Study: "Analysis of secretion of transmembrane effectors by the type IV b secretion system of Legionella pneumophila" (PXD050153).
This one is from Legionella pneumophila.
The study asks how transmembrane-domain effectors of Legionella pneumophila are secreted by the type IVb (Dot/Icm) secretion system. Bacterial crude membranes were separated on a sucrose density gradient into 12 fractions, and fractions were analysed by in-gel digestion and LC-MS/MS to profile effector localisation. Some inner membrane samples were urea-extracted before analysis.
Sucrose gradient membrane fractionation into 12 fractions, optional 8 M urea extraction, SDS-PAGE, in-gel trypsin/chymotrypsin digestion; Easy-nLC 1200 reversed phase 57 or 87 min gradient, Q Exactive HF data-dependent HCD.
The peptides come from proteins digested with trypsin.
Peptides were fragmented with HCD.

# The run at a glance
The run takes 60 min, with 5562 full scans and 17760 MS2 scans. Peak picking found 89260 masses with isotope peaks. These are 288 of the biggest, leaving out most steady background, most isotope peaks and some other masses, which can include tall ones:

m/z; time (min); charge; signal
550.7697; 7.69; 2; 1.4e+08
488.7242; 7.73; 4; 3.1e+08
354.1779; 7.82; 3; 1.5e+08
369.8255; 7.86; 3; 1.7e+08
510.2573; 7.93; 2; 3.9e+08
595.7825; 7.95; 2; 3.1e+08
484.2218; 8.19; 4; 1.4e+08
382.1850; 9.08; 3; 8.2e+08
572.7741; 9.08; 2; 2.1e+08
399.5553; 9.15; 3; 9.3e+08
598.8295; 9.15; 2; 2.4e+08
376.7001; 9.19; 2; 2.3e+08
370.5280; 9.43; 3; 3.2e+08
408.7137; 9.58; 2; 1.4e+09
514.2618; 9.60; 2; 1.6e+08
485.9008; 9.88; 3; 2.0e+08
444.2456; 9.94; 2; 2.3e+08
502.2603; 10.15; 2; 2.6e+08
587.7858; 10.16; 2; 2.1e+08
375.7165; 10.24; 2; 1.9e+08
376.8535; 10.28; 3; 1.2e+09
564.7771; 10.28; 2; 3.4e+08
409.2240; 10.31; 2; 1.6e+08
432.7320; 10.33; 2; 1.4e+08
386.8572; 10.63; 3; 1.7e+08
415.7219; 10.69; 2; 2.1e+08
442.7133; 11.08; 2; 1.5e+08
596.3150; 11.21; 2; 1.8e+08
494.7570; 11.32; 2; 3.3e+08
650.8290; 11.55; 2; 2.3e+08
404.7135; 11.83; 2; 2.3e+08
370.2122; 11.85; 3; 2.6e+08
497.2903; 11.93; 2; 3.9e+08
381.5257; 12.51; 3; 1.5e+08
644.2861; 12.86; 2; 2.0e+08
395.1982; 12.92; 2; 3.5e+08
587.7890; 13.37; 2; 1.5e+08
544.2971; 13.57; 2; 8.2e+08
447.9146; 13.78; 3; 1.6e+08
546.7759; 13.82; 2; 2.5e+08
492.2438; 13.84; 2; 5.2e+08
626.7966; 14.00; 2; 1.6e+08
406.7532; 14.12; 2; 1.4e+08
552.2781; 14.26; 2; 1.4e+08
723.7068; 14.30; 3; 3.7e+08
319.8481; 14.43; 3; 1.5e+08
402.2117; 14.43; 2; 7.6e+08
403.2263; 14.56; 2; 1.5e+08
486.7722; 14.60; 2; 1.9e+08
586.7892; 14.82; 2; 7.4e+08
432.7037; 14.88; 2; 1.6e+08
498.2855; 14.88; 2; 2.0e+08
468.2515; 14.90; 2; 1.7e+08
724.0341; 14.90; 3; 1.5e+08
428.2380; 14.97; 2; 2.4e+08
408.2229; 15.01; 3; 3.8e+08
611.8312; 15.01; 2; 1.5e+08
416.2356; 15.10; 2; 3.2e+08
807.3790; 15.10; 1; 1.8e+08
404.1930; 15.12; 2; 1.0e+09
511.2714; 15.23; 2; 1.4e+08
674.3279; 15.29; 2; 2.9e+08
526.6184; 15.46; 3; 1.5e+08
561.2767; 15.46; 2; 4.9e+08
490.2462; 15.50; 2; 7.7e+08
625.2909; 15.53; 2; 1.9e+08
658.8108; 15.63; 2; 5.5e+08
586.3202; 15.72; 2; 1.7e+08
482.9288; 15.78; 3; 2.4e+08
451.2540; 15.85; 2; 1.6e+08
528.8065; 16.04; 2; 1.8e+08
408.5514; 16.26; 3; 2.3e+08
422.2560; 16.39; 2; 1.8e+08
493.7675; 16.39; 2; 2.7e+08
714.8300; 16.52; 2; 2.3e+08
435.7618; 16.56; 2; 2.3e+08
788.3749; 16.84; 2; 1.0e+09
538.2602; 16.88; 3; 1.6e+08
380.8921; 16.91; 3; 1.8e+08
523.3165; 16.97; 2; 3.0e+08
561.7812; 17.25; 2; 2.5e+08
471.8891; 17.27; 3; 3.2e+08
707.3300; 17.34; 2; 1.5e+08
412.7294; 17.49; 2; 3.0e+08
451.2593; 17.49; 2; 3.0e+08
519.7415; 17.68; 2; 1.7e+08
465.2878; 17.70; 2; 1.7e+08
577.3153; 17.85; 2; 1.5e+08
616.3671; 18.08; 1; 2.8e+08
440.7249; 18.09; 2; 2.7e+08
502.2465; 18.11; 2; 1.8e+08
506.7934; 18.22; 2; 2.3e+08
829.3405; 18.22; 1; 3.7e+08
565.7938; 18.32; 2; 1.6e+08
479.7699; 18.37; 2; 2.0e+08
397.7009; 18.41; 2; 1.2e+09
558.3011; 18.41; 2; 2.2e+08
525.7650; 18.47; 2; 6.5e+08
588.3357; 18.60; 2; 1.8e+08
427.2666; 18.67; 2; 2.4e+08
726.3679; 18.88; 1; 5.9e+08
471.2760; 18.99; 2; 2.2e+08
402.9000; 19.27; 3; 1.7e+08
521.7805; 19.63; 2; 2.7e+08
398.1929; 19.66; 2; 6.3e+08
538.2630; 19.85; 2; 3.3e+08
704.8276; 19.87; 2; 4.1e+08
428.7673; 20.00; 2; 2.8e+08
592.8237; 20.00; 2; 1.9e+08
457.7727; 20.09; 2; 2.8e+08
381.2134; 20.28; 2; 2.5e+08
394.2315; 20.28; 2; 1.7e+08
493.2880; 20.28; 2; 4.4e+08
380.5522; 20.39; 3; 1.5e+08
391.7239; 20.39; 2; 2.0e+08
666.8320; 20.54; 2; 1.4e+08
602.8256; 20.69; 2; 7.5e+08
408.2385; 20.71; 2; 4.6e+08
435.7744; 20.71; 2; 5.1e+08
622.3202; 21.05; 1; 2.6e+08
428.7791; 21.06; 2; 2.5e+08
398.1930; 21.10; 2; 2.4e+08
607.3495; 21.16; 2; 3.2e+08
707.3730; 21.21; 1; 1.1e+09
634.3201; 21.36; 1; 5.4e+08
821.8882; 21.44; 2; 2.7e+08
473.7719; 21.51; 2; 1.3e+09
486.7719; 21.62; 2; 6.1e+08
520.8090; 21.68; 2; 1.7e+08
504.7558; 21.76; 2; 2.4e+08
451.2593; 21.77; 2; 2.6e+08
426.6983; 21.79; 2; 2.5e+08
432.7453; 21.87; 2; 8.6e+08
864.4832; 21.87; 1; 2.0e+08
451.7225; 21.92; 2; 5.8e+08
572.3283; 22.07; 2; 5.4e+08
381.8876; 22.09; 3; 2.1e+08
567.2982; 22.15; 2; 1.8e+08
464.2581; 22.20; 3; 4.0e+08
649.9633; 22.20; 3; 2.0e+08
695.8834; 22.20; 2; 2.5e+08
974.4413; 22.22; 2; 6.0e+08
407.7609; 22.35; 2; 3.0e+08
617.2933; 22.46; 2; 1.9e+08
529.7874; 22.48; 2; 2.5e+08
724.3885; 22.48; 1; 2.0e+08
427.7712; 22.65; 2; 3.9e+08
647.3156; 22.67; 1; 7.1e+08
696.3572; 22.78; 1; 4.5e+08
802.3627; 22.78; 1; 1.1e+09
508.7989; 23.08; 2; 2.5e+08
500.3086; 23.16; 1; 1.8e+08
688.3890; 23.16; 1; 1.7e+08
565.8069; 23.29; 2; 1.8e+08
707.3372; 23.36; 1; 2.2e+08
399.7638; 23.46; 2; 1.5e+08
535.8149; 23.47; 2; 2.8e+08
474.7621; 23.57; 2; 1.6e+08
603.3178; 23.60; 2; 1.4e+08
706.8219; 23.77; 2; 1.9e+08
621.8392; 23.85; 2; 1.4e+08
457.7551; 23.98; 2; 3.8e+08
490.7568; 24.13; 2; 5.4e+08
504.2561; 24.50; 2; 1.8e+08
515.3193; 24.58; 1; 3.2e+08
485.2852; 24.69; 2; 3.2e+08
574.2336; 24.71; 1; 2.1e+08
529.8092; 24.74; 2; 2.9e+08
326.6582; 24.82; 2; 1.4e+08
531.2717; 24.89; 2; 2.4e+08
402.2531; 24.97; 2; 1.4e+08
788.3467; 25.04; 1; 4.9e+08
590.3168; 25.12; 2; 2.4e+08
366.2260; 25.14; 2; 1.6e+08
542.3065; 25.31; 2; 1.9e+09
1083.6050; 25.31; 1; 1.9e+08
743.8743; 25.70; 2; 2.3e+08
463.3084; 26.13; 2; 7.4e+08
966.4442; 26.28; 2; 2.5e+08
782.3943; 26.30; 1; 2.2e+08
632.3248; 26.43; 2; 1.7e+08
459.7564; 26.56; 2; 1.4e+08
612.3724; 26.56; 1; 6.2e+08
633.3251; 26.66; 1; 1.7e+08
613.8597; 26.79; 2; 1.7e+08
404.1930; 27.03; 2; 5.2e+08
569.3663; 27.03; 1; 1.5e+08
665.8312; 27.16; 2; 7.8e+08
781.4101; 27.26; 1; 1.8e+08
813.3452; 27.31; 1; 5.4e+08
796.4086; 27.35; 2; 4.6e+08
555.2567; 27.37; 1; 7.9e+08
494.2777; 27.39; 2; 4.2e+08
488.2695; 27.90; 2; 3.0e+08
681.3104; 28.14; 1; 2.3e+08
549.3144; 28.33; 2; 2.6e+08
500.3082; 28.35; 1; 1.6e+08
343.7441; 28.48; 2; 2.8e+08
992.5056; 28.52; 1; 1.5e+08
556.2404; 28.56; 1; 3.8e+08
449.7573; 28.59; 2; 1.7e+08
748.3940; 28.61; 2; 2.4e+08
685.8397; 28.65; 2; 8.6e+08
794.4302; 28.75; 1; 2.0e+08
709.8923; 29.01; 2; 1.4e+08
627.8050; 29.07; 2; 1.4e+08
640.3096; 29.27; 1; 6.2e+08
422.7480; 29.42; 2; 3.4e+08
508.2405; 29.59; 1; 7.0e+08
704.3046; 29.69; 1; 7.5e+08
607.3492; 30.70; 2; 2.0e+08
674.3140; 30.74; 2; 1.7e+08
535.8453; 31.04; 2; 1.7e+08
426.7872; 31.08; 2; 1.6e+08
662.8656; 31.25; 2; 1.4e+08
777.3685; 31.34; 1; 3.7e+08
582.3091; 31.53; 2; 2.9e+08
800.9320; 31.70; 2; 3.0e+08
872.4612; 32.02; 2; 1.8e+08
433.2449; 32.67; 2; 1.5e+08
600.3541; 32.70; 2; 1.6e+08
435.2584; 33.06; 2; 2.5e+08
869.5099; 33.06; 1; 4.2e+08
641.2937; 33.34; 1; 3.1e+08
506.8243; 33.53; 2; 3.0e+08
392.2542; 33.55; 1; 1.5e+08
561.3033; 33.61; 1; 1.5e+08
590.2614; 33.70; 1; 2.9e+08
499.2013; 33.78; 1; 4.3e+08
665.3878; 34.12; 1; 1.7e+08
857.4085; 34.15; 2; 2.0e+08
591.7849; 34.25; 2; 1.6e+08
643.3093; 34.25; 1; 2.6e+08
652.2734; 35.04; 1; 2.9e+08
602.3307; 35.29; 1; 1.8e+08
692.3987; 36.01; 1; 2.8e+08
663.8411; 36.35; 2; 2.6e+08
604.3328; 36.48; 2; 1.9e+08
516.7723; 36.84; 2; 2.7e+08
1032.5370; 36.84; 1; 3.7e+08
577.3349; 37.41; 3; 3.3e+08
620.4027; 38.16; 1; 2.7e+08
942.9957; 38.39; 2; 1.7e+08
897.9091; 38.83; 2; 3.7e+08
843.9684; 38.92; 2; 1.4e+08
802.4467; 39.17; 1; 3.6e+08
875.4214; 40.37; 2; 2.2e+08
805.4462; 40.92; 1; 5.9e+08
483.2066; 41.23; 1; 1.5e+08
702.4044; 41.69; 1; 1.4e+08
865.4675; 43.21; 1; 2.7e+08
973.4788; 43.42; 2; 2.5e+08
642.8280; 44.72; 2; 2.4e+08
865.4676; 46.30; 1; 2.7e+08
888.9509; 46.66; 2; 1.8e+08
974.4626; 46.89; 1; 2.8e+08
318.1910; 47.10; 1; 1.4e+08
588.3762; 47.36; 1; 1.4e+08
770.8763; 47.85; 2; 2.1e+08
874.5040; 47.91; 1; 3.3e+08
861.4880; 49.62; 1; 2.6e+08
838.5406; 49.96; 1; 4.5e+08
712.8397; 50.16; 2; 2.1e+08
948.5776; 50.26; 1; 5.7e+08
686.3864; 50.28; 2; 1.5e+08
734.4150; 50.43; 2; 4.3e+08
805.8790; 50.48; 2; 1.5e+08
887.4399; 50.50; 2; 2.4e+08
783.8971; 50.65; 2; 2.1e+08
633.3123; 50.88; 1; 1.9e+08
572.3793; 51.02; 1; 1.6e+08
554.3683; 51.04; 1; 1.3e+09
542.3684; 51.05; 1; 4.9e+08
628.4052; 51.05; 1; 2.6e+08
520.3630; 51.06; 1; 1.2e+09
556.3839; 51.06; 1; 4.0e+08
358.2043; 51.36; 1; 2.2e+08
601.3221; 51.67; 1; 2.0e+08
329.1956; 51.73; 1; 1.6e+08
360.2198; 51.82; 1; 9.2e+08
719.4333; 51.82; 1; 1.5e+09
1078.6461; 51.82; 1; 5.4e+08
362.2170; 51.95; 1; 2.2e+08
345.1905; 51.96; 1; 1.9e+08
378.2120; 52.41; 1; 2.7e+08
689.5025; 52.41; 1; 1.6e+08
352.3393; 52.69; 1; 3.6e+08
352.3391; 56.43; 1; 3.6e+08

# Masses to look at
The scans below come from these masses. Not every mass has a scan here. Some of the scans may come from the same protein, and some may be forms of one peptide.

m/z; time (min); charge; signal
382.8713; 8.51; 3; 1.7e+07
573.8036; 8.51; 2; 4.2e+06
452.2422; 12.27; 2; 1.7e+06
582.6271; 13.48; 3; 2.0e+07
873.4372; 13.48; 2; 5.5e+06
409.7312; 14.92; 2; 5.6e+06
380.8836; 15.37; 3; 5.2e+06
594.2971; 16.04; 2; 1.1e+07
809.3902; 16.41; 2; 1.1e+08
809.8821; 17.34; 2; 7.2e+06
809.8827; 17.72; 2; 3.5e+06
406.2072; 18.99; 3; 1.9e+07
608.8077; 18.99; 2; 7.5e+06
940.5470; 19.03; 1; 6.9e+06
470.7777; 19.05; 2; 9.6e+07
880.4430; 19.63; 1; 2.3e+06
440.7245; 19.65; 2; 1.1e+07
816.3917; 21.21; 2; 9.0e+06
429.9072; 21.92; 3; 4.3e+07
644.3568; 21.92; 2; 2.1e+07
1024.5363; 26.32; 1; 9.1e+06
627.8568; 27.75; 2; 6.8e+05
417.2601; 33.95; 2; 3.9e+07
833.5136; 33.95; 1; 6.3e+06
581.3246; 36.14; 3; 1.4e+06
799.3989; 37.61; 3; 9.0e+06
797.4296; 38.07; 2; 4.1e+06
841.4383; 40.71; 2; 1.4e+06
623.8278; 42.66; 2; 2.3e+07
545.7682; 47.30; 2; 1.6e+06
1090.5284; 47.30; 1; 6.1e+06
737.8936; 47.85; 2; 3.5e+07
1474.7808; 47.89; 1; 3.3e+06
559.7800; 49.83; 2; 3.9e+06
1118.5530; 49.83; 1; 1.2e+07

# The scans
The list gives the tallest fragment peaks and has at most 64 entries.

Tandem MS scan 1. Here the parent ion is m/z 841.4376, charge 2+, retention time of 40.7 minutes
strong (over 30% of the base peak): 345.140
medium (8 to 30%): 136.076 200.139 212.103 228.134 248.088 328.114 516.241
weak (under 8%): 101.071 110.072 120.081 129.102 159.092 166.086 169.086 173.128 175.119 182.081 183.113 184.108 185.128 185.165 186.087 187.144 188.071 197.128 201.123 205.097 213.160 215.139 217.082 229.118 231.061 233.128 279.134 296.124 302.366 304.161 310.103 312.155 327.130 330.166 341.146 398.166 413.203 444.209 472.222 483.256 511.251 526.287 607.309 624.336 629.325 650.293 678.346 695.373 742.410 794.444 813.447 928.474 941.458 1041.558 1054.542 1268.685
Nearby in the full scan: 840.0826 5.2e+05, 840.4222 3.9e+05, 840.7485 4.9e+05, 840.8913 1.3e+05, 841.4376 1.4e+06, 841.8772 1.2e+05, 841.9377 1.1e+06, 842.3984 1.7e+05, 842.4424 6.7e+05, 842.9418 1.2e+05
Candidates:
1) TLSELPENGIIAVPND (tentative, 45%)
2) TLSELPENGLIAVPND (tentative, 45%)
The sequence fits with Ile and with Leu.
Fragment ions for the leading candidate:
  187.144 a2+
  197.128 b2-H2O+
  215.139 b2+
  231.061 y2-NH3+
  248.088 y2+
  312.155 int(LSE-H2O)
  327.130 y3-H2O+
  328.114 y3-NH3+
  330.166 int(LSE)
  341.146 int(PEN)
  345.140 y3+
  398.166 int(PENG)
  413.203 b4-H2O+
  444.209 y4+
  511.251 int(PENGI)
  526.287 b5-H2O+
  624.336 int(PENGII)
  941.458 b9+
  1054.542 b10+

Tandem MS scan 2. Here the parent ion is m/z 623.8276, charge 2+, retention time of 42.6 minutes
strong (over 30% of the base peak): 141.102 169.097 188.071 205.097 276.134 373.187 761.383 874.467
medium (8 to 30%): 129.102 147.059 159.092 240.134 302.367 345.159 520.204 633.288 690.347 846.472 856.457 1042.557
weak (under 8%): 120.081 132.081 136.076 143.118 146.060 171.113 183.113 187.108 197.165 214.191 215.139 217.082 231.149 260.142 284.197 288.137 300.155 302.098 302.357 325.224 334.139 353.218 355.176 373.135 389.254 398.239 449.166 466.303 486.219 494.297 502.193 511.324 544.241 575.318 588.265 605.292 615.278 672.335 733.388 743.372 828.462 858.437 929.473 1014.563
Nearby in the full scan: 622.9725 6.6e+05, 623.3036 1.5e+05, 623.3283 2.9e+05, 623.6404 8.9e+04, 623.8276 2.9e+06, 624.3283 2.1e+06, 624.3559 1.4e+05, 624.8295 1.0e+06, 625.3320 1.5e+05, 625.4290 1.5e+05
Candidates:
1) KLFGEDAIPAW (firm, 99%)
Fragment ions:
  120.081 Imm-F
  141.102 int(PA-CO)
  159.092 Imm-W
  169.097 int(PA)
  205.097 y1+
  214.191 a2+
  276.134 y2+
  300.155 int(DAI)
  302.098 int(GED)
  334.139 int(FGE)
  353.218 int(AIPA)
  355.176 y3-H2O+
  373.135 int(GEDA)
  373.187 y3+
  389.254 b3+
  449.166 int(FGED)
  575.318 b5+
  672.335 y6+
  690.347 b6+
  733.388 a7+
  743.372 b7-H2O+
  761.383 b7+
  846.472 a8+
  856.457 b8-H2O+
  874.467 b8+
  1014.563 a10+
  1042.557 b10+

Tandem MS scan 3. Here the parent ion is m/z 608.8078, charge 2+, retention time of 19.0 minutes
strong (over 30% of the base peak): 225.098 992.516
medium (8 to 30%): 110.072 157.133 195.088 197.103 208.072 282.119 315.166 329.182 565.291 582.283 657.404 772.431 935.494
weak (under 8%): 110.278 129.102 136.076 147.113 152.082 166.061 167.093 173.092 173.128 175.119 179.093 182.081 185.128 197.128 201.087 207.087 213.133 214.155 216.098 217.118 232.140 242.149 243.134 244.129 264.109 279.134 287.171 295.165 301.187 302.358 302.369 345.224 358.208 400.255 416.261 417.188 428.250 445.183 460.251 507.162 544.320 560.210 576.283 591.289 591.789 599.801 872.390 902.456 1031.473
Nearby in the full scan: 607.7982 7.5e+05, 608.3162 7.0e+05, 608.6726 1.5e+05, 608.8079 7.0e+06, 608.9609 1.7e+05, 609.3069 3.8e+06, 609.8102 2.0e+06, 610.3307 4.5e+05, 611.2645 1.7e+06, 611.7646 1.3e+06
Candidates:
1) SHGYDLQAIGR (firm, 99%)
Fragment ions:
  110.072 Imm-H
  136.076 Imm-Y
  157.133 int(AI-CO)
  167.093 int(HG-CO)
  175.119 y1+
  185.128 int(AI)
  195.088 int(HG)
  197.103 a2+
  207.087 b2-H2O+
  214.155 int(LQ-CO)
  225.098 b2+
  232.140 y2+
  242.149 int(LQ)
  264.109 b3-H2O+
  282.119 b3+
  345.224 y3+
  416.261 y4+
  417.188 a4+
  445.183 b4+
  544.320 y5+
  560.210 b5+
  565.291 y10++
  599.801 precursor-H2O++
  657.404 y6+
  772.431 y7+
  872.390 b8+
  935.494 y8+
  992.516 y9+

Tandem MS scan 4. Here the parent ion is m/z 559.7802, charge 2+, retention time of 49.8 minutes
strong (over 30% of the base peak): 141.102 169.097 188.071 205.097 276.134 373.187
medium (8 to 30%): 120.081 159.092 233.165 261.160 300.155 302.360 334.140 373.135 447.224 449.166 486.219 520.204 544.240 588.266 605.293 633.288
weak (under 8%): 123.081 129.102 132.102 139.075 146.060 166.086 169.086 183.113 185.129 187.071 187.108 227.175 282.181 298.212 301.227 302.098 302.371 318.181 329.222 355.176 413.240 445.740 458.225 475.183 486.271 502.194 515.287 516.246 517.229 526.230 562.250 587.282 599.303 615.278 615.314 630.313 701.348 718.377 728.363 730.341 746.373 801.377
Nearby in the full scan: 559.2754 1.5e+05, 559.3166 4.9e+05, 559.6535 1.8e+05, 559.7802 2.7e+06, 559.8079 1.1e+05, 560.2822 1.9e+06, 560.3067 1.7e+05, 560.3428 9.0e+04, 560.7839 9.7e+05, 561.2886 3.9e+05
Relative to scan 2, this peptide measures about 128.09 Da lighter. Shared peaks include scan 2's y1+, y2+ and y3+. Moved by the same mass: scan 2's b3+ to 261.160 (b2+ here), b5+ to 447.224 (b4+ here), b6+ to 562.250 (b5+ here), b7+ to 633.288 (b6+ here), b8+ to 746.373 (b7+ here).
Candidates:
1) LFGEDAIPAW (firm, 99%)
Fragment ions:
  120.081 Imm-F
  141.102 int(PA-CO)
  159.092 Imm-W
  169.097 int(PA)
  185.129 int(AI)
  187.071 int(GE)
  205.097 y1+
  233.165 a2+
  261.160 b2+
  276.134 y2+
  282.181 int(AIP)
  300.155 int(DAI)
  302.098 int(GED)
  318.181 b3+
  334.140 int(FGE)
  355.176 y3-H2O+
  373.135 int(GEDA)
  373.187 y3+
  447.224 b4+
  449.166 int(FGED)
  486.271 y4+
  544.240 b5-H2O+
  562.250 b5+
  605.293 a6+
  615.278 b6-H2O+
  633.288 b6+
  718.377 a7+
  728.363 b7-H2O+
  746.373 b7+
  801.377 y7+

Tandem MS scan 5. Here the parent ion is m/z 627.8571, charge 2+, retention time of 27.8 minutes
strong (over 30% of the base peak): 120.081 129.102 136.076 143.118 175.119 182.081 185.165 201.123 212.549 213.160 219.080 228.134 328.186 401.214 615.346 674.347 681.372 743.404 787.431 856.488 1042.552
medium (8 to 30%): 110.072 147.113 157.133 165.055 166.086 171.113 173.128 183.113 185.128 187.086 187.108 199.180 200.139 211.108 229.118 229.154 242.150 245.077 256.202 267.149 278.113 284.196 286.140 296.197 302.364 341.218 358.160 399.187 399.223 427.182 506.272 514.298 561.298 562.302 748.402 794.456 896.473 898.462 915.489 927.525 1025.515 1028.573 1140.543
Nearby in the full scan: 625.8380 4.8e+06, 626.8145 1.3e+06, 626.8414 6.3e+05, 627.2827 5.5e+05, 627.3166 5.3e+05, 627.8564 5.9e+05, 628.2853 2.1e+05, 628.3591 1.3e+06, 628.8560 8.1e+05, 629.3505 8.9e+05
Candidates:
1) IVDALQTLPER (firm, 99%)
Fragment ions:
  175.119 y1+
  185.165 a2+
  213.160 b2+
  286.140 int(VDA)
  328.186 b3+
  399.223 b4+
  401.214 y3+
  514.298 y4+
  615.346 y5+
  743.404 y6+
  856.488 y7+
  927.525 y8+
  1042.552 y9+

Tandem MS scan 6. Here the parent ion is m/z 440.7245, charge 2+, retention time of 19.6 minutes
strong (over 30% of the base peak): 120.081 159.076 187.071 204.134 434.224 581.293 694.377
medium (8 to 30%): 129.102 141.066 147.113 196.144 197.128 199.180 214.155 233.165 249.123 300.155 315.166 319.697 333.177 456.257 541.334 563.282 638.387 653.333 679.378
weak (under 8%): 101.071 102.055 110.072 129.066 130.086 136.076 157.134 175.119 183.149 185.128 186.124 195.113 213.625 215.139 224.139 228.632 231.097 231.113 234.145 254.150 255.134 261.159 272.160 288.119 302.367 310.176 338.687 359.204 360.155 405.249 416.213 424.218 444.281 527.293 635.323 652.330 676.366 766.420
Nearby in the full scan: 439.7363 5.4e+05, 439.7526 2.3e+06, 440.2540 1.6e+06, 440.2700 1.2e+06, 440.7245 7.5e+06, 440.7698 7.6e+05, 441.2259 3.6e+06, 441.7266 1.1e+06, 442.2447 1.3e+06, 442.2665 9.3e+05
Candidates:
1) DALFTEGK (firm, 99%)
Fragment ions:
  102.055 Imm-E
  120.081 Imm-F
  129.102 y1-H2O+
  130.086 y1-NH3+
  147.113 y1+
  157.134 int(AL-CO)
  159.076 a2+
  185.128 int(AL)
  186.124 y2-H2O+
  187.071 b2+
  204.134 y2+
  231.097 int(TE)
  231.113 int(FT-H2O)
  233.165 int(LF-CO)
  249.123 int(FT)
  261.159 int(LF)
  272.160 a3+
  288.119 int(TEG)
  300.155 b3+
  315.166 y3-H2O+
  333.177 y3+
  338.687 y6-H2O++
  416.213 y4-H2O+
  434.224 y4+
  563.282 y5-H2O+
  581.293 y5+
  676.366 y6-H2O+
  694.377 y6+

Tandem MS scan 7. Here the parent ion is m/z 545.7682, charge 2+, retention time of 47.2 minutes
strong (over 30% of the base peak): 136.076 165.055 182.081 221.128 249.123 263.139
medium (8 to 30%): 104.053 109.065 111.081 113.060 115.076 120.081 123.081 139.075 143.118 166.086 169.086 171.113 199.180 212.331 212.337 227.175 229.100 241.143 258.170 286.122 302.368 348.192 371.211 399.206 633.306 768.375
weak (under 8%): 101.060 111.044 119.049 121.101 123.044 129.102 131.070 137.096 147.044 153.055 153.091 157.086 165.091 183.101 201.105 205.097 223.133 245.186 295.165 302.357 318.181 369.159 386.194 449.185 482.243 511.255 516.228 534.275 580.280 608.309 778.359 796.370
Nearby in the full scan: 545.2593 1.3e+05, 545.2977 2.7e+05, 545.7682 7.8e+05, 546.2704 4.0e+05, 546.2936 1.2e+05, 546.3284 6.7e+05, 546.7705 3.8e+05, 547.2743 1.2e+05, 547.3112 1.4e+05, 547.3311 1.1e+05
Candidates:
1) TFVYPMGIY (firm, 99%)
Fragment ions:
  104.053 Imm-M
  120.081 Imm-F
  136.076 Imm-Y
  182.081 y1+
  221.128 a2+
  249.123 b2+
  286.122 int(PMG)
  295.165 y2+
  348.192 b3+
  399.206 int(PMGI)
  449.185 int(YPMG)
  511.255 b4+
  580.280 y5+
  608.309 b5+
  768.375 a7+
  778.359 b7-H2O+
  796.370 b7+

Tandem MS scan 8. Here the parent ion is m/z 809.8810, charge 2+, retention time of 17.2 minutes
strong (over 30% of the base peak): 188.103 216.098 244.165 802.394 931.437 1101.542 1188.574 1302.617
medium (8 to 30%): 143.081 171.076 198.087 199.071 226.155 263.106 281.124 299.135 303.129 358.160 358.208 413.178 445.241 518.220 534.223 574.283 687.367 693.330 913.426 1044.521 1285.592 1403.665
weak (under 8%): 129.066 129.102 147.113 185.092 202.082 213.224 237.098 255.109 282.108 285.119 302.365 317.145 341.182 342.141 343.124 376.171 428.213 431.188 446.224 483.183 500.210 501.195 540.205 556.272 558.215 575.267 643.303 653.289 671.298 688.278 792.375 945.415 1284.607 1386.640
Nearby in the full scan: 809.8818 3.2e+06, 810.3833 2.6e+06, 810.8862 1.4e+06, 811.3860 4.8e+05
Candidates:
1) NTTNSGIQ[+0.9840]DIESNPK (firm, 99%)
Fragment ions:
  129.102 y1-H2O+
  147.113 y1+
  188.103 a2+
  198.087 b2-H2O+
  199.071 b2-NH3+
  202.082 int(NS)
  216.098 b2+
  226.155 y2-H2O+
  244.165 y2+
  285.119 int(TNS-H2O)
  299.135 b3-H2O+
  303.129 int(TNS)
  317.145 b3+
  341.182 y3-NH3+
  358.160 int(IQ[+0.9840]D)
  358.208 y3+
  413.178 b4-H2O+
  428.213 y4-NH3+
  431.188 b4+
  445.241 y4+
  500.210 b5-H2O+
  501.195 b5-NH3+
  518.220 b5+
  556.272 y5-H2O+
  558.215 b6-NH3+
  574.283 y5+
  643.303 y12-NH3++
  671.298 b7-NH3+
  687.367 y6+
  693.330 y13-H2O++
  802.394 y7+
  913.426 y8-H2O+
  931.437 y8+
  1044.521 y9+
  1101.542 y10+
  1188.574 y11+
  1284.607 y12-H2O+
  1285.592 y12-NH3+
  1302.617 y12+
  1386.640 y13-NH3+
  1403.665 y13+

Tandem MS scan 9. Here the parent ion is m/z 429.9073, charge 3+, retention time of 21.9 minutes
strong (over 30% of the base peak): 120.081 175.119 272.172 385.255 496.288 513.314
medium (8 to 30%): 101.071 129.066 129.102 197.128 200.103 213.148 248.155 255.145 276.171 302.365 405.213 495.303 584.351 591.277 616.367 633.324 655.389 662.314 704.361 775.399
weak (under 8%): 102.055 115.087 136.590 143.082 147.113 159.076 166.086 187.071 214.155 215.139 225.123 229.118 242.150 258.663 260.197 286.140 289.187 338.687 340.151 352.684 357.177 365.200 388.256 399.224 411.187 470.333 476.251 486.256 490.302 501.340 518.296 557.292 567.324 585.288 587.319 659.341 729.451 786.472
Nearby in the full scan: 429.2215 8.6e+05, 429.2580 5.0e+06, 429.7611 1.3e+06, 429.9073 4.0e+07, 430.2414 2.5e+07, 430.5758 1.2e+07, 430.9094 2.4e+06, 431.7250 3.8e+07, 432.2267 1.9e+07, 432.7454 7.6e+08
Candidates:
1) FKEIDAAQLPR (firm, 98%)
Fragment ions:
  101.071 Imm-Q
  102.055 Imm-E
  115.087 int(AA-CO)
  120.081 Imm-F
  136.590 y2++
  143.082 int(AA)
  159.076 int(DA-CO)
  175.119 y1+
  187.071 int(DA)
  200.103 int(AQ)
  229.118 int(ID)
  255.145 y2-NH3+
  272.172 y2+
  276.171 b2+
  352.684 b6++
  385.255 y3+
  405.213 b3+
  486.256 int(KEID)
  490.302 a4+
  495.303 y4-H2O+
  496.288 y4-NH3+
  513.314 y4+
  518.296 b4+
  567.324 y5-NH3+
  584.351 y5+
  633.324 b5+
  655.389 y6+
  704.361 b6+
  775.399 b7+
Likely interfering peptide: AGLDIVAAK (2+), giving b2+ 129.066, y1+ 147.113, b3+ 242.150, y3+ 289.187, b4+ 357.177, y4+ 388.256, y5+ 501.340, y6+ 616.367, y7+ 729.451, y8+ 786.472

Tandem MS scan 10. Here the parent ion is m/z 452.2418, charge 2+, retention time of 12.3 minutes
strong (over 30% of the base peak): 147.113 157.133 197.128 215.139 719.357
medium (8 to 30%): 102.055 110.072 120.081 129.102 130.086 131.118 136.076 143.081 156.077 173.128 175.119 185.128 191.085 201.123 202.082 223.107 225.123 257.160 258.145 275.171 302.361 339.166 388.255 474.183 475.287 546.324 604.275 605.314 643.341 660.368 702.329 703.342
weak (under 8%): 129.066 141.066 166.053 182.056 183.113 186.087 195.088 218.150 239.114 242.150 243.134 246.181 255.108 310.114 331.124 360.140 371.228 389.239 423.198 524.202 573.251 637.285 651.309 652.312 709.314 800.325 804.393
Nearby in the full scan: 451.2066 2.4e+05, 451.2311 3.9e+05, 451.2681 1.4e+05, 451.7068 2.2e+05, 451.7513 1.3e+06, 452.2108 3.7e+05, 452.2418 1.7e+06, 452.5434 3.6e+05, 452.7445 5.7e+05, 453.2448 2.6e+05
Candidates:
1) ALNSEE[+14.0157]VK (good, 90%)
Fragment ions:
  102.055 Imm-E
  129.102 y1-H2O+
  130.086 y1-NH3+
  147.113 y1+
  157.133 a2+
  185.128 b2+
  246.181 y2+
  331.124 int(NSE)
  360.140 int(SEE[+14.0157])
  371.228 y3-H2O+
  389.239 y3+
  474.183 int(NSEE[+14.0157])
  605.314 y5+
  702.329 y6-NH3+
  719.357 y6+

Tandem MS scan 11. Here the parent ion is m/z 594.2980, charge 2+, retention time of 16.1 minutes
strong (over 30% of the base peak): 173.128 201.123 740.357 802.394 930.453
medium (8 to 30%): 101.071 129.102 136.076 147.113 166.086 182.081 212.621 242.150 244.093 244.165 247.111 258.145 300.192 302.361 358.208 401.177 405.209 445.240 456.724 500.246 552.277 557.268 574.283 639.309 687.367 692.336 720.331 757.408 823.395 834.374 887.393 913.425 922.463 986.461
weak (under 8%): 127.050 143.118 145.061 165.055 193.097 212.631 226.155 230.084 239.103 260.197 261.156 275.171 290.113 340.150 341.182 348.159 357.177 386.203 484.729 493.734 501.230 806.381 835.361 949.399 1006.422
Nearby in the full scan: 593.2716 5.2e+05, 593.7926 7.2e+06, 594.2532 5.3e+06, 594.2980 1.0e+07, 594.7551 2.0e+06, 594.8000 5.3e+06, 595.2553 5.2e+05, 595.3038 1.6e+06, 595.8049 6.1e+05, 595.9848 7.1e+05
Against scan 8, this peptide measures about 431.17 Da lighter. The peaks in common include scan 8's y1+, y2+, y3+, y4+, y5+, y6+ and y7+.
Candidates:
1) SGIQDIESNPK (firm, 99%)
Fragment ions:
  101.071 Imm-Q
  127.050 b2-H2O+
  129.102 y1-H2O+
  145.061 b2+
  147.113 y1+
  226.155 y2-H2O+
  244.165 y2+
  258.145 b3+
  341.182 y3-NH3+
  357.177 int(IQD)
  358.208 y3+
  386.203 b4+
  445.240 y4+
  456.724 y8-H2O++
  501.230 b5+
  574.283 y5+
  687.367 y6+
  802.394 y7+
  913.425 y8-NH3+
  930.453 y8+

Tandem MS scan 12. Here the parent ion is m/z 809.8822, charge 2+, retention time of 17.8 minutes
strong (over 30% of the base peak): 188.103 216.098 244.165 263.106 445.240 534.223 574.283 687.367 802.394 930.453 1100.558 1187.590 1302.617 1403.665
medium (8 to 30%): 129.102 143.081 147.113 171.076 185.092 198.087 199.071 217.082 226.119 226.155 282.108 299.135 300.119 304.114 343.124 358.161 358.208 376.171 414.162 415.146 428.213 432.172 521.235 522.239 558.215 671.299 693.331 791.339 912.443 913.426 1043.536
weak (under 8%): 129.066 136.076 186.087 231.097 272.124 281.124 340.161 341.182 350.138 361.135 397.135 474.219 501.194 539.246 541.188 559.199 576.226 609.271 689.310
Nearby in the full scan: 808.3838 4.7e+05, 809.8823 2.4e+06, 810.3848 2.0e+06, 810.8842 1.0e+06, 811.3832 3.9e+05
Same precursor as scan 8. A modification may sit on another residue here, which would move the fragments between the two sites. Shared peaks include scan 8's y2+, y3+, y4+, y5+, y6+, y7+, y12+ and y13+.
Candidates:
1) NTTN[+0.9840]SGIQDIESNPK (firm, 99%)
Fragment ions:
  129.102 y1-H2O+
  147.113 y1+
  188.103 a2+
  198.087 b2-H2O+
  199.071 b2-NH3+
  216.098 b2+
  217.082 int(TN[+0.9840])
  226.155 y2-H2O+
  244.165 y2+
  299.135 b3-H2O+
  300.119 b3-NH3+
  304.114 int(TN[+0.9840]S)
  341.182 y3-NH3+
  358.161 int(DIE)
  358.208 y3+
  361.135 int(TN[+0.9840]SG)
  414.162 b4-H2O+
  415.146 b4-NH3+
  428.213 y4-NH3+
  432.172 b4+
  445.240 y4+
  501.194 b5-H2O+
  558.215 b6-H2O+
  559.199 b6-NH3+
  574.283 y5+
  576.226 b6+
  671.299 b7-H2O+
  687.367 y6+
  689.310 b7+
  693.331 y13-H2O++
  802.394 y7+
  912.443 y8-H2O+
  913.426 y8-NH3+
  930.453 y8+
  1043.536 y9+
  1100.558 y10+
  1187.590 y11+
  1302.617 y12+
  1403.665 y13+

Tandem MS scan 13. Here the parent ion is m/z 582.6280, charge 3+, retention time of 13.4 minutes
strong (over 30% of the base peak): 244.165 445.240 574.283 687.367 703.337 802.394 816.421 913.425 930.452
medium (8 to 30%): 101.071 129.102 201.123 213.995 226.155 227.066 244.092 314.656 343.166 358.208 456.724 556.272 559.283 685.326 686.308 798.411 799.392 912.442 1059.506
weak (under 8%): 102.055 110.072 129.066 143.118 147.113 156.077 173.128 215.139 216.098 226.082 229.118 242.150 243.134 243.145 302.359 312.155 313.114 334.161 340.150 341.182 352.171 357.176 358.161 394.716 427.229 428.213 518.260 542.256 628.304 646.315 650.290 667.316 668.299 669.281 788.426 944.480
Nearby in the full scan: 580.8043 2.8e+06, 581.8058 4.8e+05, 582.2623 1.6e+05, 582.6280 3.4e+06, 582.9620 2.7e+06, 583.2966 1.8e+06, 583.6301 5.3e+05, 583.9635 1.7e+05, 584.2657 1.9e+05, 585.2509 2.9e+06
Compared with scan 11, this peptide measures about 558.28 Da heavier. The peaks in common include scan 11's y1+, y2+, y3+, y5+, y6+, y7+ and y8+. Moved by the same mass: scan 11's b2+ to 703.337 (b7+ here), b3+ to 816.421 (b8+ here), b4+ to 944.480 (b9+ here), b5+ to 1059.506 (b10+ here).
Candidates:
1) KNTTNSGIQDIESNPK (firm, 99%)
Fragment ions:
  101.071 Imm-Q
  102.055 Imm-E
  129.102 y1-H2O+
  147.113 y1+
  201.123 int(DI-CO)
  215.139 int(IE-CO)
  216.098 int(NT)
  226.155 y2-H2O+
  229.118 int(DI)
  242.150 int(IQ)
  243.134 int(IE)
  243.145 b2+
  244.092 int(QD)
  244.165 y2+
  314.656 b6-H2O++
  340.150 int(DIE-H2O)
  341.182 y3-NH3+
  343.166 b7-H2O++
  352.171 b7++
  357.176 int(IQD)
  358.161 int(DIE)
  358.208 y3+
  427.229 b4-H2O+
  428.213 b4-NH3+
  445.240 b4+
  456.724 y8-H2O++
  542.256 b5-NH3+
  556.272 y5-H2O+
  559.283 b5+
  574.283 y5+
  628.304 b6-H2O+
  646.315 b6+
  685.326 b7-H2O+
  686.308 b7-NH3+
  687.367 y6+
  703.337 b7+
  788.426 a8+
  798.411 b8-H2O+
  799.392 b8-NH3+
  802.394 y7+
  816.421 b8+
  912.442 y8-H2O+
  913.425 y8-NH3+
  930.452 y8+
  944.480 b9+
  1059.506 b10+

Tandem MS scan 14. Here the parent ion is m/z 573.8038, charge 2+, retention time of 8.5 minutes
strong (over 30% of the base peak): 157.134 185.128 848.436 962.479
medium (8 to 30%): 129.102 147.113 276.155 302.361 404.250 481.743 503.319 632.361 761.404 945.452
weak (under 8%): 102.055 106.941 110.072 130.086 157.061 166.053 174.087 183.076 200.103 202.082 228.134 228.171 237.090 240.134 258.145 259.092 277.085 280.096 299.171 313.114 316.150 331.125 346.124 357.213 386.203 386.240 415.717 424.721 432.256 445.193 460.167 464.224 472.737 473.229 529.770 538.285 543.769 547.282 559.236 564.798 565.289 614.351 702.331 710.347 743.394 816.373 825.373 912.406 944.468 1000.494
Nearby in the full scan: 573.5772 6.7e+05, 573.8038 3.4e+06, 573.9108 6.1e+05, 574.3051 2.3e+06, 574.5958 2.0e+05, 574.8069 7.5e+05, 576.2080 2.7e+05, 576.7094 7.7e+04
Relative to scan 10, this peptide measures about 243.12 Da heavier. Shared peaks include scan 10's b2+ and y1+. Shifted by that mass: that scan's y3+ to 632.361 (y5+ here), y5+ to 848.436 (y7+ here), y6+ to 962.479 (y8+ here).
Candidates:
1) ALNSEEVKEK (firm, 99%)
Fragment ions:
  102.055 Imm-E
  129.102 y1-H2O+
  130.086 y1-NH3+
  147.113 y1+
  157.134 a2+
  174.087 int(NS-CO)
  185.128 b2+
  202.082 int(NS)
  228.134 int(LN)
  228.171 int(VK)
  258.145 y2-H2O+
  259.092 int(EE)
  276.155 y2+
  299.171 b3+
  313.114 int(NSE-H2O)
  331.125 int(NSE)
  346.124 int(SEE)
  357.213 int(EVK)
  386.203 b4+
  386.240 y3-H2O+
  404.250 y3+
  415.717 y7-H2O++
  424.721 y7++
  445.193 int(SEEV)
  460.167 int(NSEE)
  472.737 y8-H2O++
  473.229 y8-NH3++
  481.743 y8++
  503.319 y4+
  529.770 y9-NH3++
  538.285 y9++
  564.798 precursor-H2O++
  565.289 precursor-NH3++
  614.351 y5-H2O+
  632.361 y5+
  743.394 y6-H2O+
  761.404 y6+
  848.436 y7+
  944.468 y8-H2O+
  945.452 y8-NH3+
  962.479 y8+
  1000.494 b9+

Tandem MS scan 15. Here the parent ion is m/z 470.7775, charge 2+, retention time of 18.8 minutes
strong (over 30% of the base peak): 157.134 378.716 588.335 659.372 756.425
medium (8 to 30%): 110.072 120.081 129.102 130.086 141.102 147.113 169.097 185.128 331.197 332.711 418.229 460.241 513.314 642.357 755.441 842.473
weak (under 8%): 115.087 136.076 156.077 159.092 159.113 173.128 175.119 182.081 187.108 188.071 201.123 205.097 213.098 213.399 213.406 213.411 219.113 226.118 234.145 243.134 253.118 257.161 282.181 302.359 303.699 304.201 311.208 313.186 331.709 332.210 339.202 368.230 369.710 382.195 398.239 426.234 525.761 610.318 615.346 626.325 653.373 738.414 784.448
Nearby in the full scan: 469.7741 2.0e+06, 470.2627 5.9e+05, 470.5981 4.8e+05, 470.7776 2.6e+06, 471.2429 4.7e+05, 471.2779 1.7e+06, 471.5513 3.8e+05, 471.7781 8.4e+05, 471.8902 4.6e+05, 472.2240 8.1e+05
Candidates:
1) ALPAGLSPSK (firm, 99%)
Fragment ions:
  129.102 y1-H2O+
  130.086 y1-NH3+
  141.102 int(PA-CO)
  147.113 y1+
  157.134 a2+
  169.097 int(PA)
  173.128 int(LS-CO)
  185.128 b2+
  201.123 int(LS)
  226.118 int(PAG)
  234.145 y2+
  282.181 b3+
  313.186 y3-H2O+
  331.197 y3+
  339.202 int(LPAG)
  369.710 y8-H2O++
  378.716 y8++
  418.229 y4+
  426.234 int(PAGLS)
  588.335 y6+
  659.372 y7+
  738.414 y8-H2O+
  756.425 y8+

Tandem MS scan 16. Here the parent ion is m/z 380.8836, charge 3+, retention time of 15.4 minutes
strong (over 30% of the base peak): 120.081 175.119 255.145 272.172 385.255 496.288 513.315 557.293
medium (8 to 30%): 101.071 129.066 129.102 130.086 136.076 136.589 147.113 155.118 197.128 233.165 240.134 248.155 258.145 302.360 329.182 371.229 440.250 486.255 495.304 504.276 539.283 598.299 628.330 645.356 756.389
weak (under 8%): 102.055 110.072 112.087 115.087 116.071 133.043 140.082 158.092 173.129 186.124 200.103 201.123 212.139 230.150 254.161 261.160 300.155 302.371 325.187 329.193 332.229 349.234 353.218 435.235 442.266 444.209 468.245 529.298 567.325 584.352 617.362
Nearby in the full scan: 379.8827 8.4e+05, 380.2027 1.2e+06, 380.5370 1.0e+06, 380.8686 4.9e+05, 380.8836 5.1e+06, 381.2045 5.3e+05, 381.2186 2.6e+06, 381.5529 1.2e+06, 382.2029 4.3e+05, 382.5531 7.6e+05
Against scan 9, the neutral mass is about 147.07 Da lighter. The peaks in common include scan 9's y1+, y2+, y2++, y3+, y4+ and y5+. Moved by the same mass: that scan's b3+ to 258.145 (b2+ here), b4+ to 371.229 (b3+ here), b5+ to 486.255 (b4+ here), b6+ to 557.293 (b5+ here), b7+ to 628.330 (b6+ here).
Candidates:
1) KEIDAAQLPR (firm, 99%)
Fragment ions:
  101.071 Imm-Q
  102.055 Imm-E
  112.087 Imm-R-NH3
  136.589 y2++
  158.092 y1-NH3+
  175.119 y1+
  200.103 int(AQ)
  230.150 a2+
  240.134 b2-H2O+
  254.161 y2-H2O+
  255.145 y2-NH3+
  258.145 b2+
  272.172 y2+
  300.155 int(IDA)
  353.218 b3-H2O+
  371.229 b3+
  385.255 y3+
  468.245 b4-H2O+
  486.255 b4+
  495.304 y4-H2O+
  496.288 y4-NH3+
  513.315 y4+
  529.298 a5+
  539.283 b5-H2O+
  557.293 b5+
  567.325 y5-NH3+
  584.352 y5+
  628.330 b6+
  756.389 b7+

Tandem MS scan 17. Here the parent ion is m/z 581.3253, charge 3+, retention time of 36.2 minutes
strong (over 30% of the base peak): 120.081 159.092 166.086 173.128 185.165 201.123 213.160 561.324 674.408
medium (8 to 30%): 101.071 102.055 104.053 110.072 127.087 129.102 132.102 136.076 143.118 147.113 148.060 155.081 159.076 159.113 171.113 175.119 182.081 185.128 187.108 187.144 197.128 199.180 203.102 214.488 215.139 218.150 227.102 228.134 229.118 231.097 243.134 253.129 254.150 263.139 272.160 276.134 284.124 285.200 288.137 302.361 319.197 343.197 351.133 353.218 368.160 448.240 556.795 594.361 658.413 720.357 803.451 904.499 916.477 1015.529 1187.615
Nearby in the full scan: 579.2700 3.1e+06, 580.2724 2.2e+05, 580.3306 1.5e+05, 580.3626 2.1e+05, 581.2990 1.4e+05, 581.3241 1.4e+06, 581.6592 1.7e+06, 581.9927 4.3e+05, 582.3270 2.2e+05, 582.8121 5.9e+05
Candidates:
1) VIGTIAGPETELIETAK (firm, 99%)
Fragment ions:
  102.055 Imm-E
  129.102 y1-H2O+
  147.113 y1+
  185.165 a2+
  201.123 y2-NH3+
  213.160 b2+
  218.150 y2+
  272.160 y5-H2O++
  284.124 int(GPE)
  319.197 y3+
  343.197 int(GTIA)
  353.218 b4-H2O+
  448.240 y4+
  556.795 y10-H2O++
  561.324 y5+
  594.361 b7-H2O+
  674.408 y6+
  803.451 y7+
  904.499 y8+
  1015.529 y9-H2O+
  1187.615 y11+

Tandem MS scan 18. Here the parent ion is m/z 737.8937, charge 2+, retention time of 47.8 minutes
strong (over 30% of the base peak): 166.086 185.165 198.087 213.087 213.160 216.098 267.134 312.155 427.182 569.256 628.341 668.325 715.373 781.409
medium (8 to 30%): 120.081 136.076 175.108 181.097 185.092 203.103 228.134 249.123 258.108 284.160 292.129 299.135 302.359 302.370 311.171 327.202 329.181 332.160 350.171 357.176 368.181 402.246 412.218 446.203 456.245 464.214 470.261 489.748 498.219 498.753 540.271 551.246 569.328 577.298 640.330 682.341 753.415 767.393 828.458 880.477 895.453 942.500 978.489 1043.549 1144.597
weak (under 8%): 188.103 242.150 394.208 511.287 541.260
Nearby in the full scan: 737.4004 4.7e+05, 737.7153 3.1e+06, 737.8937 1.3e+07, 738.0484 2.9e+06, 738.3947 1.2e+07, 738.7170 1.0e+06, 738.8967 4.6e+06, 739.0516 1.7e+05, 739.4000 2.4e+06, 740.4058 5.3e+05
Candidates:
1) VLPDVDAAVINTTF (good, 90%)
Fragment ions:
  120.081 Imm-F
  166.086 y1+
  185.165 a2+
  213.160 b2+
  242.150 int(AAV)
  249.123 y2-H2O+
  258.108 int(DAA)
  267.134 y2+
  311.171 int(INT-H2O)
  312.155 int(PDV)
  327.202 int(VIN)
  329.181 int(INT)
  350.171 y3-H2O+
  357.176 int(VDAA)
  368.181 y3+
  427.182 int(PDVD)
  464.214 y4-H2O+
  498.219 int(PDVDA)
  569.256 int(PDVDAA)
  577.298 y5-H2O+
  753.415 a8+
  781.409 b8+
  880.477 b9+

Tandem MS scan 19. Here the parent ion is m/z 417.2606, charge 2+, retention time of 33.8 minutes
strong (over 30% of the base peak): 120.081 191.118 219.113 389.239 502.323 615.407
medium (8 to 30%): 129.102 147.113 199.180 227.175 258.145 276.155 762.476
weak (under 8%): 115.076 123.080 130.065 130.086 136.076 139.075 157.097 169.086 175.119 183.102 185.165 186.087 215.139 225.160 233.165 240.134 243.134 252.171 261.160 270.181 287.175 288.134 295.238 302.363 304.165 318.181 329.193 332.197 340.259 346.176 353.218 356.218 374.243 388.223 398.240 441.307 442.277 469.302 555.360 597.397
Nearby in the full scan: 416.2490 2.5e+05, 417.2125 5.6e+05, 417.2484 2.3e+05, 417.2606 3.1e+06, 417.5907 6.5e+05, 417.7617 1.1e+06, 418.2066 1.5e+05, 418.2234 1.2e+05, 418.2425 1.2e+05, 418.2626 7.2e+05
Candidates:
1) AFLLLEK (firm, 99%)
Fragment ions:
  120.081 Imm-F
  129.102 y1-H2O+
  130.086 y1-NH3+
  147.113 y1+
  191.118 a2+
  199.180 int(LL-CO)
  215.139 int(LE-CO)
  219.113 b2+
  227.175 int(LL)
  233.165 int(FL-CO)
  243.134 int(LE)
  258.145 y2-H2O+
  261.160 int(FL)
  276.155 y2+
  332.197 b3+
  340.259 int(LLL)
  356.218 int(LLE)
  374.243 int(FLL)
  389.239 y3+
  469.302 int(LLLE)
  502.323 y4+
  597.397 y5-H2O+
  615.407 y5+
  762.476 y6+

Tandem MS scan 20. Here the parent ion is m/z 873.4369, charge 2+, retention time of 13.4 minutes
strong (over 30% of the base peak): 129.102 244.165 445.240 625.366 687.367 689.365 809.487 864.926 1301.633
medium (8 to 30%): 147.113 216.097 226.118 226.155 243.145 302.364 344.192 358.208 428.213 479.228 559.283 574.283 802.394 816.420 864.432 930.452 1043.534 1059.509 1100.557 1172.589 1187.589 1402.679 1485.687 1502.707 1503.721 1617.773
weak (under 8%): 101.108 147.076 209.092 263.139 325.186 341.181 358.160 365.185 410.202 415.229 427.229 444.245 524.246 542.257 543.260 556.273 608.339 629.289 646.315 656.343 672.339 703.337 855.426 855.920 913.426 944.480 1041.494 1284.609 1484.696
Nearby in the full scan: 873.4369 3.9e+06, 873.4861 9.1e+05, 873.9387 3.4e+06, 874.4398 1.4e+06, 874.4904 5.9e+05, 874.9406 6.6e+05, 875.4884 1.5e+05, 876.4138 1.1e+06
The same neutral mass as scan 13, in a different charge state and at about the same time. The peaks in common include scan 13's b10+, y1+, y2+, y3+, y5+, y6+, y7+ and y8+.
Candidates:
1) KNTTNSGIQDIESNPK (firm, 99%)
Fragment ions:
  101.108 a1+
  129.102 y1-H2O+
  147.113 y1+
  216.097 int(NT)
  226.118 b2-NH3+
  226.155 y2-H2O+
  243.145 b2+
  244.165 y2+
  341.181 y3-NH3+
  344.192 b3+
  358.160 int(DIE)
  358.208 y3+
  427.229 b4-H2O+
  428.213 b4-NH3+
  445.240 b4+
  542.257 b5-NH3+
  556.273 y5-H2O+
  559.283 b5+
  574.283 y5+
  629.289 b6-NH3+
  646.315 b6+
  687.367 y6+
  703.337 b7+
  802.394 y7+
  816.420 b8+
  864.432 precursor-H2O++
  864.926 precursor-NH3++
  913.426 y8-NH3+
  930.452 y8+
  944.480 b9+
  1041.494 b10-H2O+
  1043.534 y9+
  1059.509 b10+
  1100.557 y10+
  1172.589 b11+
  1187.589 y11+
  1284.609 b12-NH3+
  1301.633 b12+
  1402.679 y13+
  1484.696 b14-H2O+
  1485.687 b14-NH3+
  1502.707 b14+
  1503.721 y14+
  1617.773 y15+

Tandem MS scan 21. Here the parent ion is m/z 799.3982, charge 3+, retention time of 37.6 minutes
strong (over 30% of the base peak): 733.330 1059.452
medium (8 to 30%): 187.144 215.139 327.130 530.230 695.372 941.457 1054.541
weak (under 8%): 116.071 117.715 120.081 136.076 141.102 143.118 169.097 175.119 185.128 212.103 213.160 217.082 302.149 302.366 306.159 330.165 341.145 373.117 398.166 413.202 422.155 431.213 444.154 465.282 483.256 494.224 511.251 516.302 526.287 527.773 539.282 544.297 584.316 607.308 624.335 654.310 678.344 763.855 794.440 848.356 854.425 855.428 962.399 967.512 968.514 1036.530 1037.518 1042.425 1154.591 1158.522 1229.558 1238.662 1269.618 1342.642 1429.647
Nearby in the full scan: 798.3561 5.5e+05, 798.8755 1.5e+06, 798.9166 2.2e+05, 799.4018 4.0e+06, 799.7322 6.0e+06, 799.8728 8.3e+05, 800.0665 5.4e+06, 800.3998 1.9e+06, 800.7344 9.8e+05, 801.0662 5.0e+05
Candidates:
1) TLSELPENGIIAVPNDPSNEMR (tentative, 50%)
2) TLSELPENGLIAVPNDPSNEMR (tentative, 50%)
The sequence fits with Ile and with Leu.
Fragment ions for the leading candidate:
  175.119 y1+
  185.128 int(IA)
  187.144 a2+
  212.103 int(PN)
  215.139 b2+
  217.082 int(SE)
  306.159 y2+
  327.130 int(PND)
  330.165 int(LSE)
  341.145 int(PEN)
  398.166 int(PENG)
  413.202 b4-H2O+
  431.213 b4+
  511.251 int(PENGI)
  516.302 a5+
  526.287 b5-H2O+
  530.230 y9++
  544.297 b5+
  624.335 int(PENGII)
  733.330 y6+
  848.356 y7+
  941.457 b9+
  962.399 y8+
  1036.530 b10-H2O+
  1037.518 b10-NH3+
  1042.425 y9-NH3+
  1054.541 b10+
  1059.452 y9+
  1158.522 y10+
  1229.558 y11+
  1238.662 b12+
  1342.642 y12+
Likely interfering peptide: APC[+57.0215]DWITVDTGSFK (2+), giving b2+ 169.097, b4+ 444.154, y5+ 539.282, y6+ 654.310, y8+ 854.425, y9+ 967.512

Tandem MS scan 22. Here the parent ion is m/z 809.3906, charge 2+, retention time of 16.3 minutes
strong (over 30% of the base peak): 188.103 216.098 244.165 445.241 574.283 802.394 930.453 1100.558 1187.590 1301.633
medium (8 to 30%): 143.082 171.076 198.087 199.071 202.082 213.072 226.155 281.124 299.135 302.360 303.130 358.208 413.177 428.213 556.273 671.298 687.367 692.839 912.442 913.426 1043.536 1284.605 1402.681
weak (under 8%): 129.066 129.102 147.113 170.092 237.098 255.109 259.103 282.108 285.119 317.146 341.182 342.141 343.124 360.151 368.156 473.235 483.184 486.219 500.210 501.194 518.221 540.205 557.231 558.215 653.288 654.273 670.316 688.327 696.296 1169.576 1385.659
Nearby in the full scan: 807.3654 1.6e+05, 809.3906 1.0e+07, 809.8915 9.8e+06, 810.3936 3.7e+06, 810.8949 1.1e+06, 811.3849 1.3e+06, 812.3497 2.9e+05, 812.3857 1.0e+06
Against scan 8, this peptide measures about 0.98 Da lighter. Shared peaks include scan 8's b5+, y1+, y2+, y3+, y4+, y5+, y6+ and y7+. Shifted by that mass: scan 8's y8+ to 930.453, y9+ to 1043.536, y10+ to 1100.558, y11+ to 1187.590, y12+ to 1301.633.
Candidates:
1) NTTNSGIQDIESNPK (firm, 99%)
Fragment ions:
  129.102 y1-H2O+
  147.113 y1+
  188.103 a2+
  198.087 b2-H2O+
  199.071 b2-NH3+
  202.082 int(NS)
  216.098 b2+
  226.155 y2-H2O+
  244.165 y2+
  259.103 int(NSG)
  285.119 int(TNS-H2O)
  299.135 b3-H2O+
  303.130 int(TNS)
  317.146 b3+
  341.182 y3-NH3+
  358.208 y3+
  360.151 int(TNSG)
  413.177 b4-H2O+
  428.213 y4-NH3+
  445.241 y4+
  486.219 int(QDIE)
  500.210 b5-H2O+
  501.194 b5-NH3+
  518.221 b5+
  556.273 y5-H2O+
  557.231 b6-H2O+
  558.215 b6-NH3+
  574.283 y5+
  670.316 b7-H2O+
  671.298 b7-NH3+
  687.367 y6+
  688.327 b7+
  692.839 y13-H2O++
  802.394 y7+
  912.442 y8-H2O+
  913.426 y8-NH3+
  930.453 y8+
  1043.536 y9+
  1100.558 y10+
  1169.576 y11-H2O+
  1187.590 y11+
  1284.605 y12-NH3+
  1301.633 y12+
  1385.659 y13-NH3+
  1402.681 y13+

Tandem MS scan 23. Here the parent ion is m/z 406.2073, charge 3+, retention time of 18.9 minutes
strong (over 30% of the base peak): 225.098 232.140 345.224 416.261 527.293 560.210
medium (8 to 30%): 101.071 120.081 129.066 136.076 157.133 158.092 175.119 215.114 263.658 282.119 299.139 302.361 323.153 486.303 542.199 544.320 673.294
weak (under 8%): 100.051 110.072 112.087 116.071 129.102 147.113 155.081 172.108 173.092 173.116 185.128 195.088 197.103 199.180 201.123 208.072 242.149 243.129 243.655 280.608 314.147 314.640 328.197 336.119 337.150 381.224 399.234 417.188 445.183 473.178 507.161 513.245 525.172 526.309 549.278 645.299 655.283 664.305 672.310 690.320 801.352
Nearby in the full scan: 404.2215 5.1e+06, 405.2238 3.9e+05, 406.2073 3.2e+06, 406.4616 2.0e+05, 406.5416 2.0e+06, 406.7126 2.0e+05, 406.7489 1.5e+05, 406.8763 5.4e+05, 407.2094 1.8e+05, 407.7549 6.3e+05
Same neutral mass as scan 3, at another charge and at about the same time. Recurring here: that scan's b3+, b4+, b5+, y1+, y2+, y3+, y4+ and y5+.
Candidates:
1) SHGYDLQAIGR (firm, 99%)
Fragment ions:
  101.071 Imm-Q
  110.072 Imm-H
  112.087 Imm-R-NH3
  136.076 Imm-Y
  157.133 int(AI-CO)
  158.092 y1-NH3+
  173.116 y3++
  175.119 y1+
  185.128 int(AI)
  195.088 int(HG)
  197.103 a2+
  215.114 y2-NH3+
  225.098 b2+
  232.140 y2+
  242.149 int(LQ)
  280.608 b5++
  282.119 b3+
  328.197 y3-NH3+
  336.119 int(GYD)
  337.150 b6++
  345.224 y3+
  399.234 y4-NH3+
  416.261 y4+
  417.188 a4+
  445.183 b4+
  473.178 int(HGYD)
  527.293 y5-NH3+
  542.199 b5-H2O+
  544.320 y5+
  560.210 b5+
  645.299 a6+
  655.283 b6-H2O+
  673.294 b6+
  801.352 b7+

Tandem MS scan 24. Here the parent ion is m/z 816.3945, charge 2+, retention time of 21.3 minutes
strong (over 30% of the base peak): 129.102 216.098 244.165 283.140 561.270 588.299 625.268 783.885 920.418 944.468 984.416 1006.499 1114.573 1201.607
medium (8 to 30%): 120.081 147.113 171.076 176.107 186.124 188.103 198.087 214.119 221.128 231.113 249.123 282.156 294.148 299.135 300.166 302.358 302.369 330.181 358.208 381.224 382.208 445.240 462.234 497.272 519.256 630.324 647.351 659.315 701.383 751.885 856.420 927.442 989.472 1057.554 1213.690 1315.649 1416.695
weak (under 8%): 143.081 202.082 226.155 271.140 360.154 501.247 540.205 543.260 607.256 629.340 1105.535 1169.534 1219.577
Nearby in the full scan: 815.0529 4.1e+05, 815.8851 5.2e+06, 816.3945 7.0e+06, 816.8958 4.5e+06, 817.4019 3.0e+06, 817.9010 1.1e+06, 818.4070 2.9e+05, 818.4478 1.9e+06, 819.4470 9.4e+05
Compared with scan 22, this peptide measures about 14.01 Da heavier. Recurring here: that scan's b2+, y1+, y2+, y3+ and y4+. Shifted by that mass: scan 22's y5+ to 588.299, y6+ to 701.383, y8+ to 944.468, y9+ to 1057.554, y10+ to 1114.573.
Candidates:
1) NTTNSGIQDIE[+14.0157]SNPK (good, 90%)
Fragment ions:
  129.102 y1-H2O+
  147.113 y1+
  188.103 a2+
  198.087 b2-H2O+
  216.098 b2+
  226.155 y2-H2O+
  244.165 y2+
  299.135 b3-H2O+
  358.208 y3+
  445.240 y4+
  588.299 y5+
  701.383 y6+
  927.442 y8-NH3+
  944.468 y8+
  1057.554 y9+
  1114.573 y10+
  1169.534 b11-H2O+
  1201.607 y11+
  1315.649 y12+
  1416.695 y13+

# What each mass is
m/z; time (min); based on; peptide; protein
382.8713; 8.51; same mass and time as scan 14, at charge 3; ALNSEEVKEK; MetQ/NlpA family lipoprotein (A0A2S6EYH5)
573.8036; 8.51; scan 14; ALNSEEVKEK; MetQ/NlpA family lipoprotein (A0A2S6EYH5)
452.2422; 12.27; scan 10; ALNSEE[+14.0157]VK; MetQ/NlpA family lipoprotein (A0A2S6EYH5)
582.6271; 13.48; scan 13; KNTTNSGIQDIESNPK; MetQ/NlpA family lipoprotein (A0A2S6EYH5)
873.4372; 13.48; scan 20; KNTTNSGIQDIESNPK; MetQ/NlpA family lipoprotein (A0A2S6EYH5)
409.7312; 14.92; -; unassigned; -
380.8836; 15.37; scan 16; KEIDAAQLPR; MetQ/NlpA family lipoprotein (A0A2S6EYH5)
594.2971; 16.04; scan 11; SGIQDIESNPK; MetQ/NlpA family lipoprotein (A0A2S6EYH5)
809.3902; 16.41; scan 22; NTTNSGIQDIESNPK; MetQ/NlpA family lipoprotein (A0A2S6EYH5)
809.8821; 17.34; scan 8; NTTNSGIQ[+0.9840]DIESNPK; MetQ/NlpA family lipoprotein (A0A2S6EYH5)
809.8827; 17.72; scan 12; NTTN[+0.9840]SGIQDIESNPK; MetQ/NlpA family lipoprotein (A0A2S6EYH5)
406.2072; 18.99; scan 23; SHGYDLQAIGR; MetQ/NlpA family lipoprotein (A0A2S6EYH5)
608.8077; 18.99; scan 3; SHGYDLQAIGR; MetQ/NlpA family lipoprotein (A0A2S6EYH5)
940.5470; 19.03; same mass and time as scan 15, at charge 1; ALPAGLSPSK; MetQ/NlpA family lipoprotein (A0A2S6EYH5)
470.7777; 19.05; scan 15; ALPAGLSPSK; MetQ/NlpA family lipoprotein (A0A2S6EYH5)
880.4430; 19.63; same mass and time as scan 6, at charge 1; DALFTEGK; MetQ/NlpA family lipoprotein (A0A2S6EYH5)
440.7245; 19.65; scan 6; DALFTEGK; MetQ/NlpA family lipoprotein (A0A2S6EYH5)
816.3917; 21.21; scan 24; NTTNSGIQDIE[+14.0157]SNPK; MetQ/NlpA family lipoprotein (A0A2S6EYH5)
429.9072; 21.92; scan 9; FKEIDAAQLPR; MetQ/NlpA family lipoprotein (A0A2S6EYH5)
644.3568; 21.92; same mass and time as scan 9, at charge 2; FKEIDAAQLPR; MetQ/NlpA family lipoprotein (A0A2S6EYH5)
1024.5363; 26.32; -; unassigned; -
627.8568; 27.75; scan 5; IVDALQTLPER; Glycosyltransferase (A0AAN5PHC5) (or a close relative)
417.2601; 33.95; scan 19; AFLLLEK; MetQ/NlpA family lipoprotein (A0A2S6EYH5)
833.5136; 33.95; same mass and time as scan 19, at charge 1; AFLLLEK; MetQ/NlpA family lipoprotein (A0A2S6EYH5)
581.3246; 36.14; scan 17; VIGTIAGPETELIETAK; MetQ/NlpA family lipoprotein (A0A2S6EYH5)
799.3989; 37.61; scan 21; TLSELPENGIIAVPNDPSNEMR (I or L uncertain); MetQ/NlpA family lipoprotein (A0A2S6EYH5)
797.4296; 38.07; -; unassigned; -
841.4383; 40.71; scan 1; TLSELPENGIIAVPND (I or L uncertain); MetQ/NlpA family lipoprotein (A0A2S6EYH5)
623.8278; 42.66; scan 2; KLFGEDAIPAW; MetQ/NlpA family lipoprotein (A0A2S6EYH5)
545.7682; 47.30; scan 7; TFVYPMGIY; MetQ/NlpA family lipoprotein (A0A2S6EYH5)
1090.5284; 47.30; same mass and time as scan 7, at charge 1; TFVYPMGIY; MetQ/NlpA family lipoprotein (A0A2S6EYH5)
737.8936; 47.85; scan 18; VLPDVDAAVINTTF; MetQ/NlpA family lipoprotein (A0A2S6EYH5)
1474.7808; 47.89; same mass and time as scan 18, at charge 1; VLPDVDAAVINTTF; MetQ/NlpA family lipoprotein (A0A2S6EYH5)
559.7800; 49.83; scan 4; LFGEDAIPAW; MetQ/NlpA family lipoprotein (A0A2S6EYH5)
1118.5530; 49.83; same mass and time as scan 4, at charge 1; LFGEDAIPAW; MetQ/NlpA family lipoprotein (A0A2S6EYH5)

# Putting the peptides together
- Scans 1, 2, 3, 4, 6, 7, 8, 9, 10, 11, 12, 13, 14, 15, 16, 17, 18, 19, 20, 21, 22, 23 and 24: 18 peptides of MetQ/NlpA family lipoprotein (C3928_09225, A0A2S6EYH5). These scans cover residues 30-46, 94-113, 119-147, 154-169, 173-215, 241-250 and 253-263 of its 263 residues.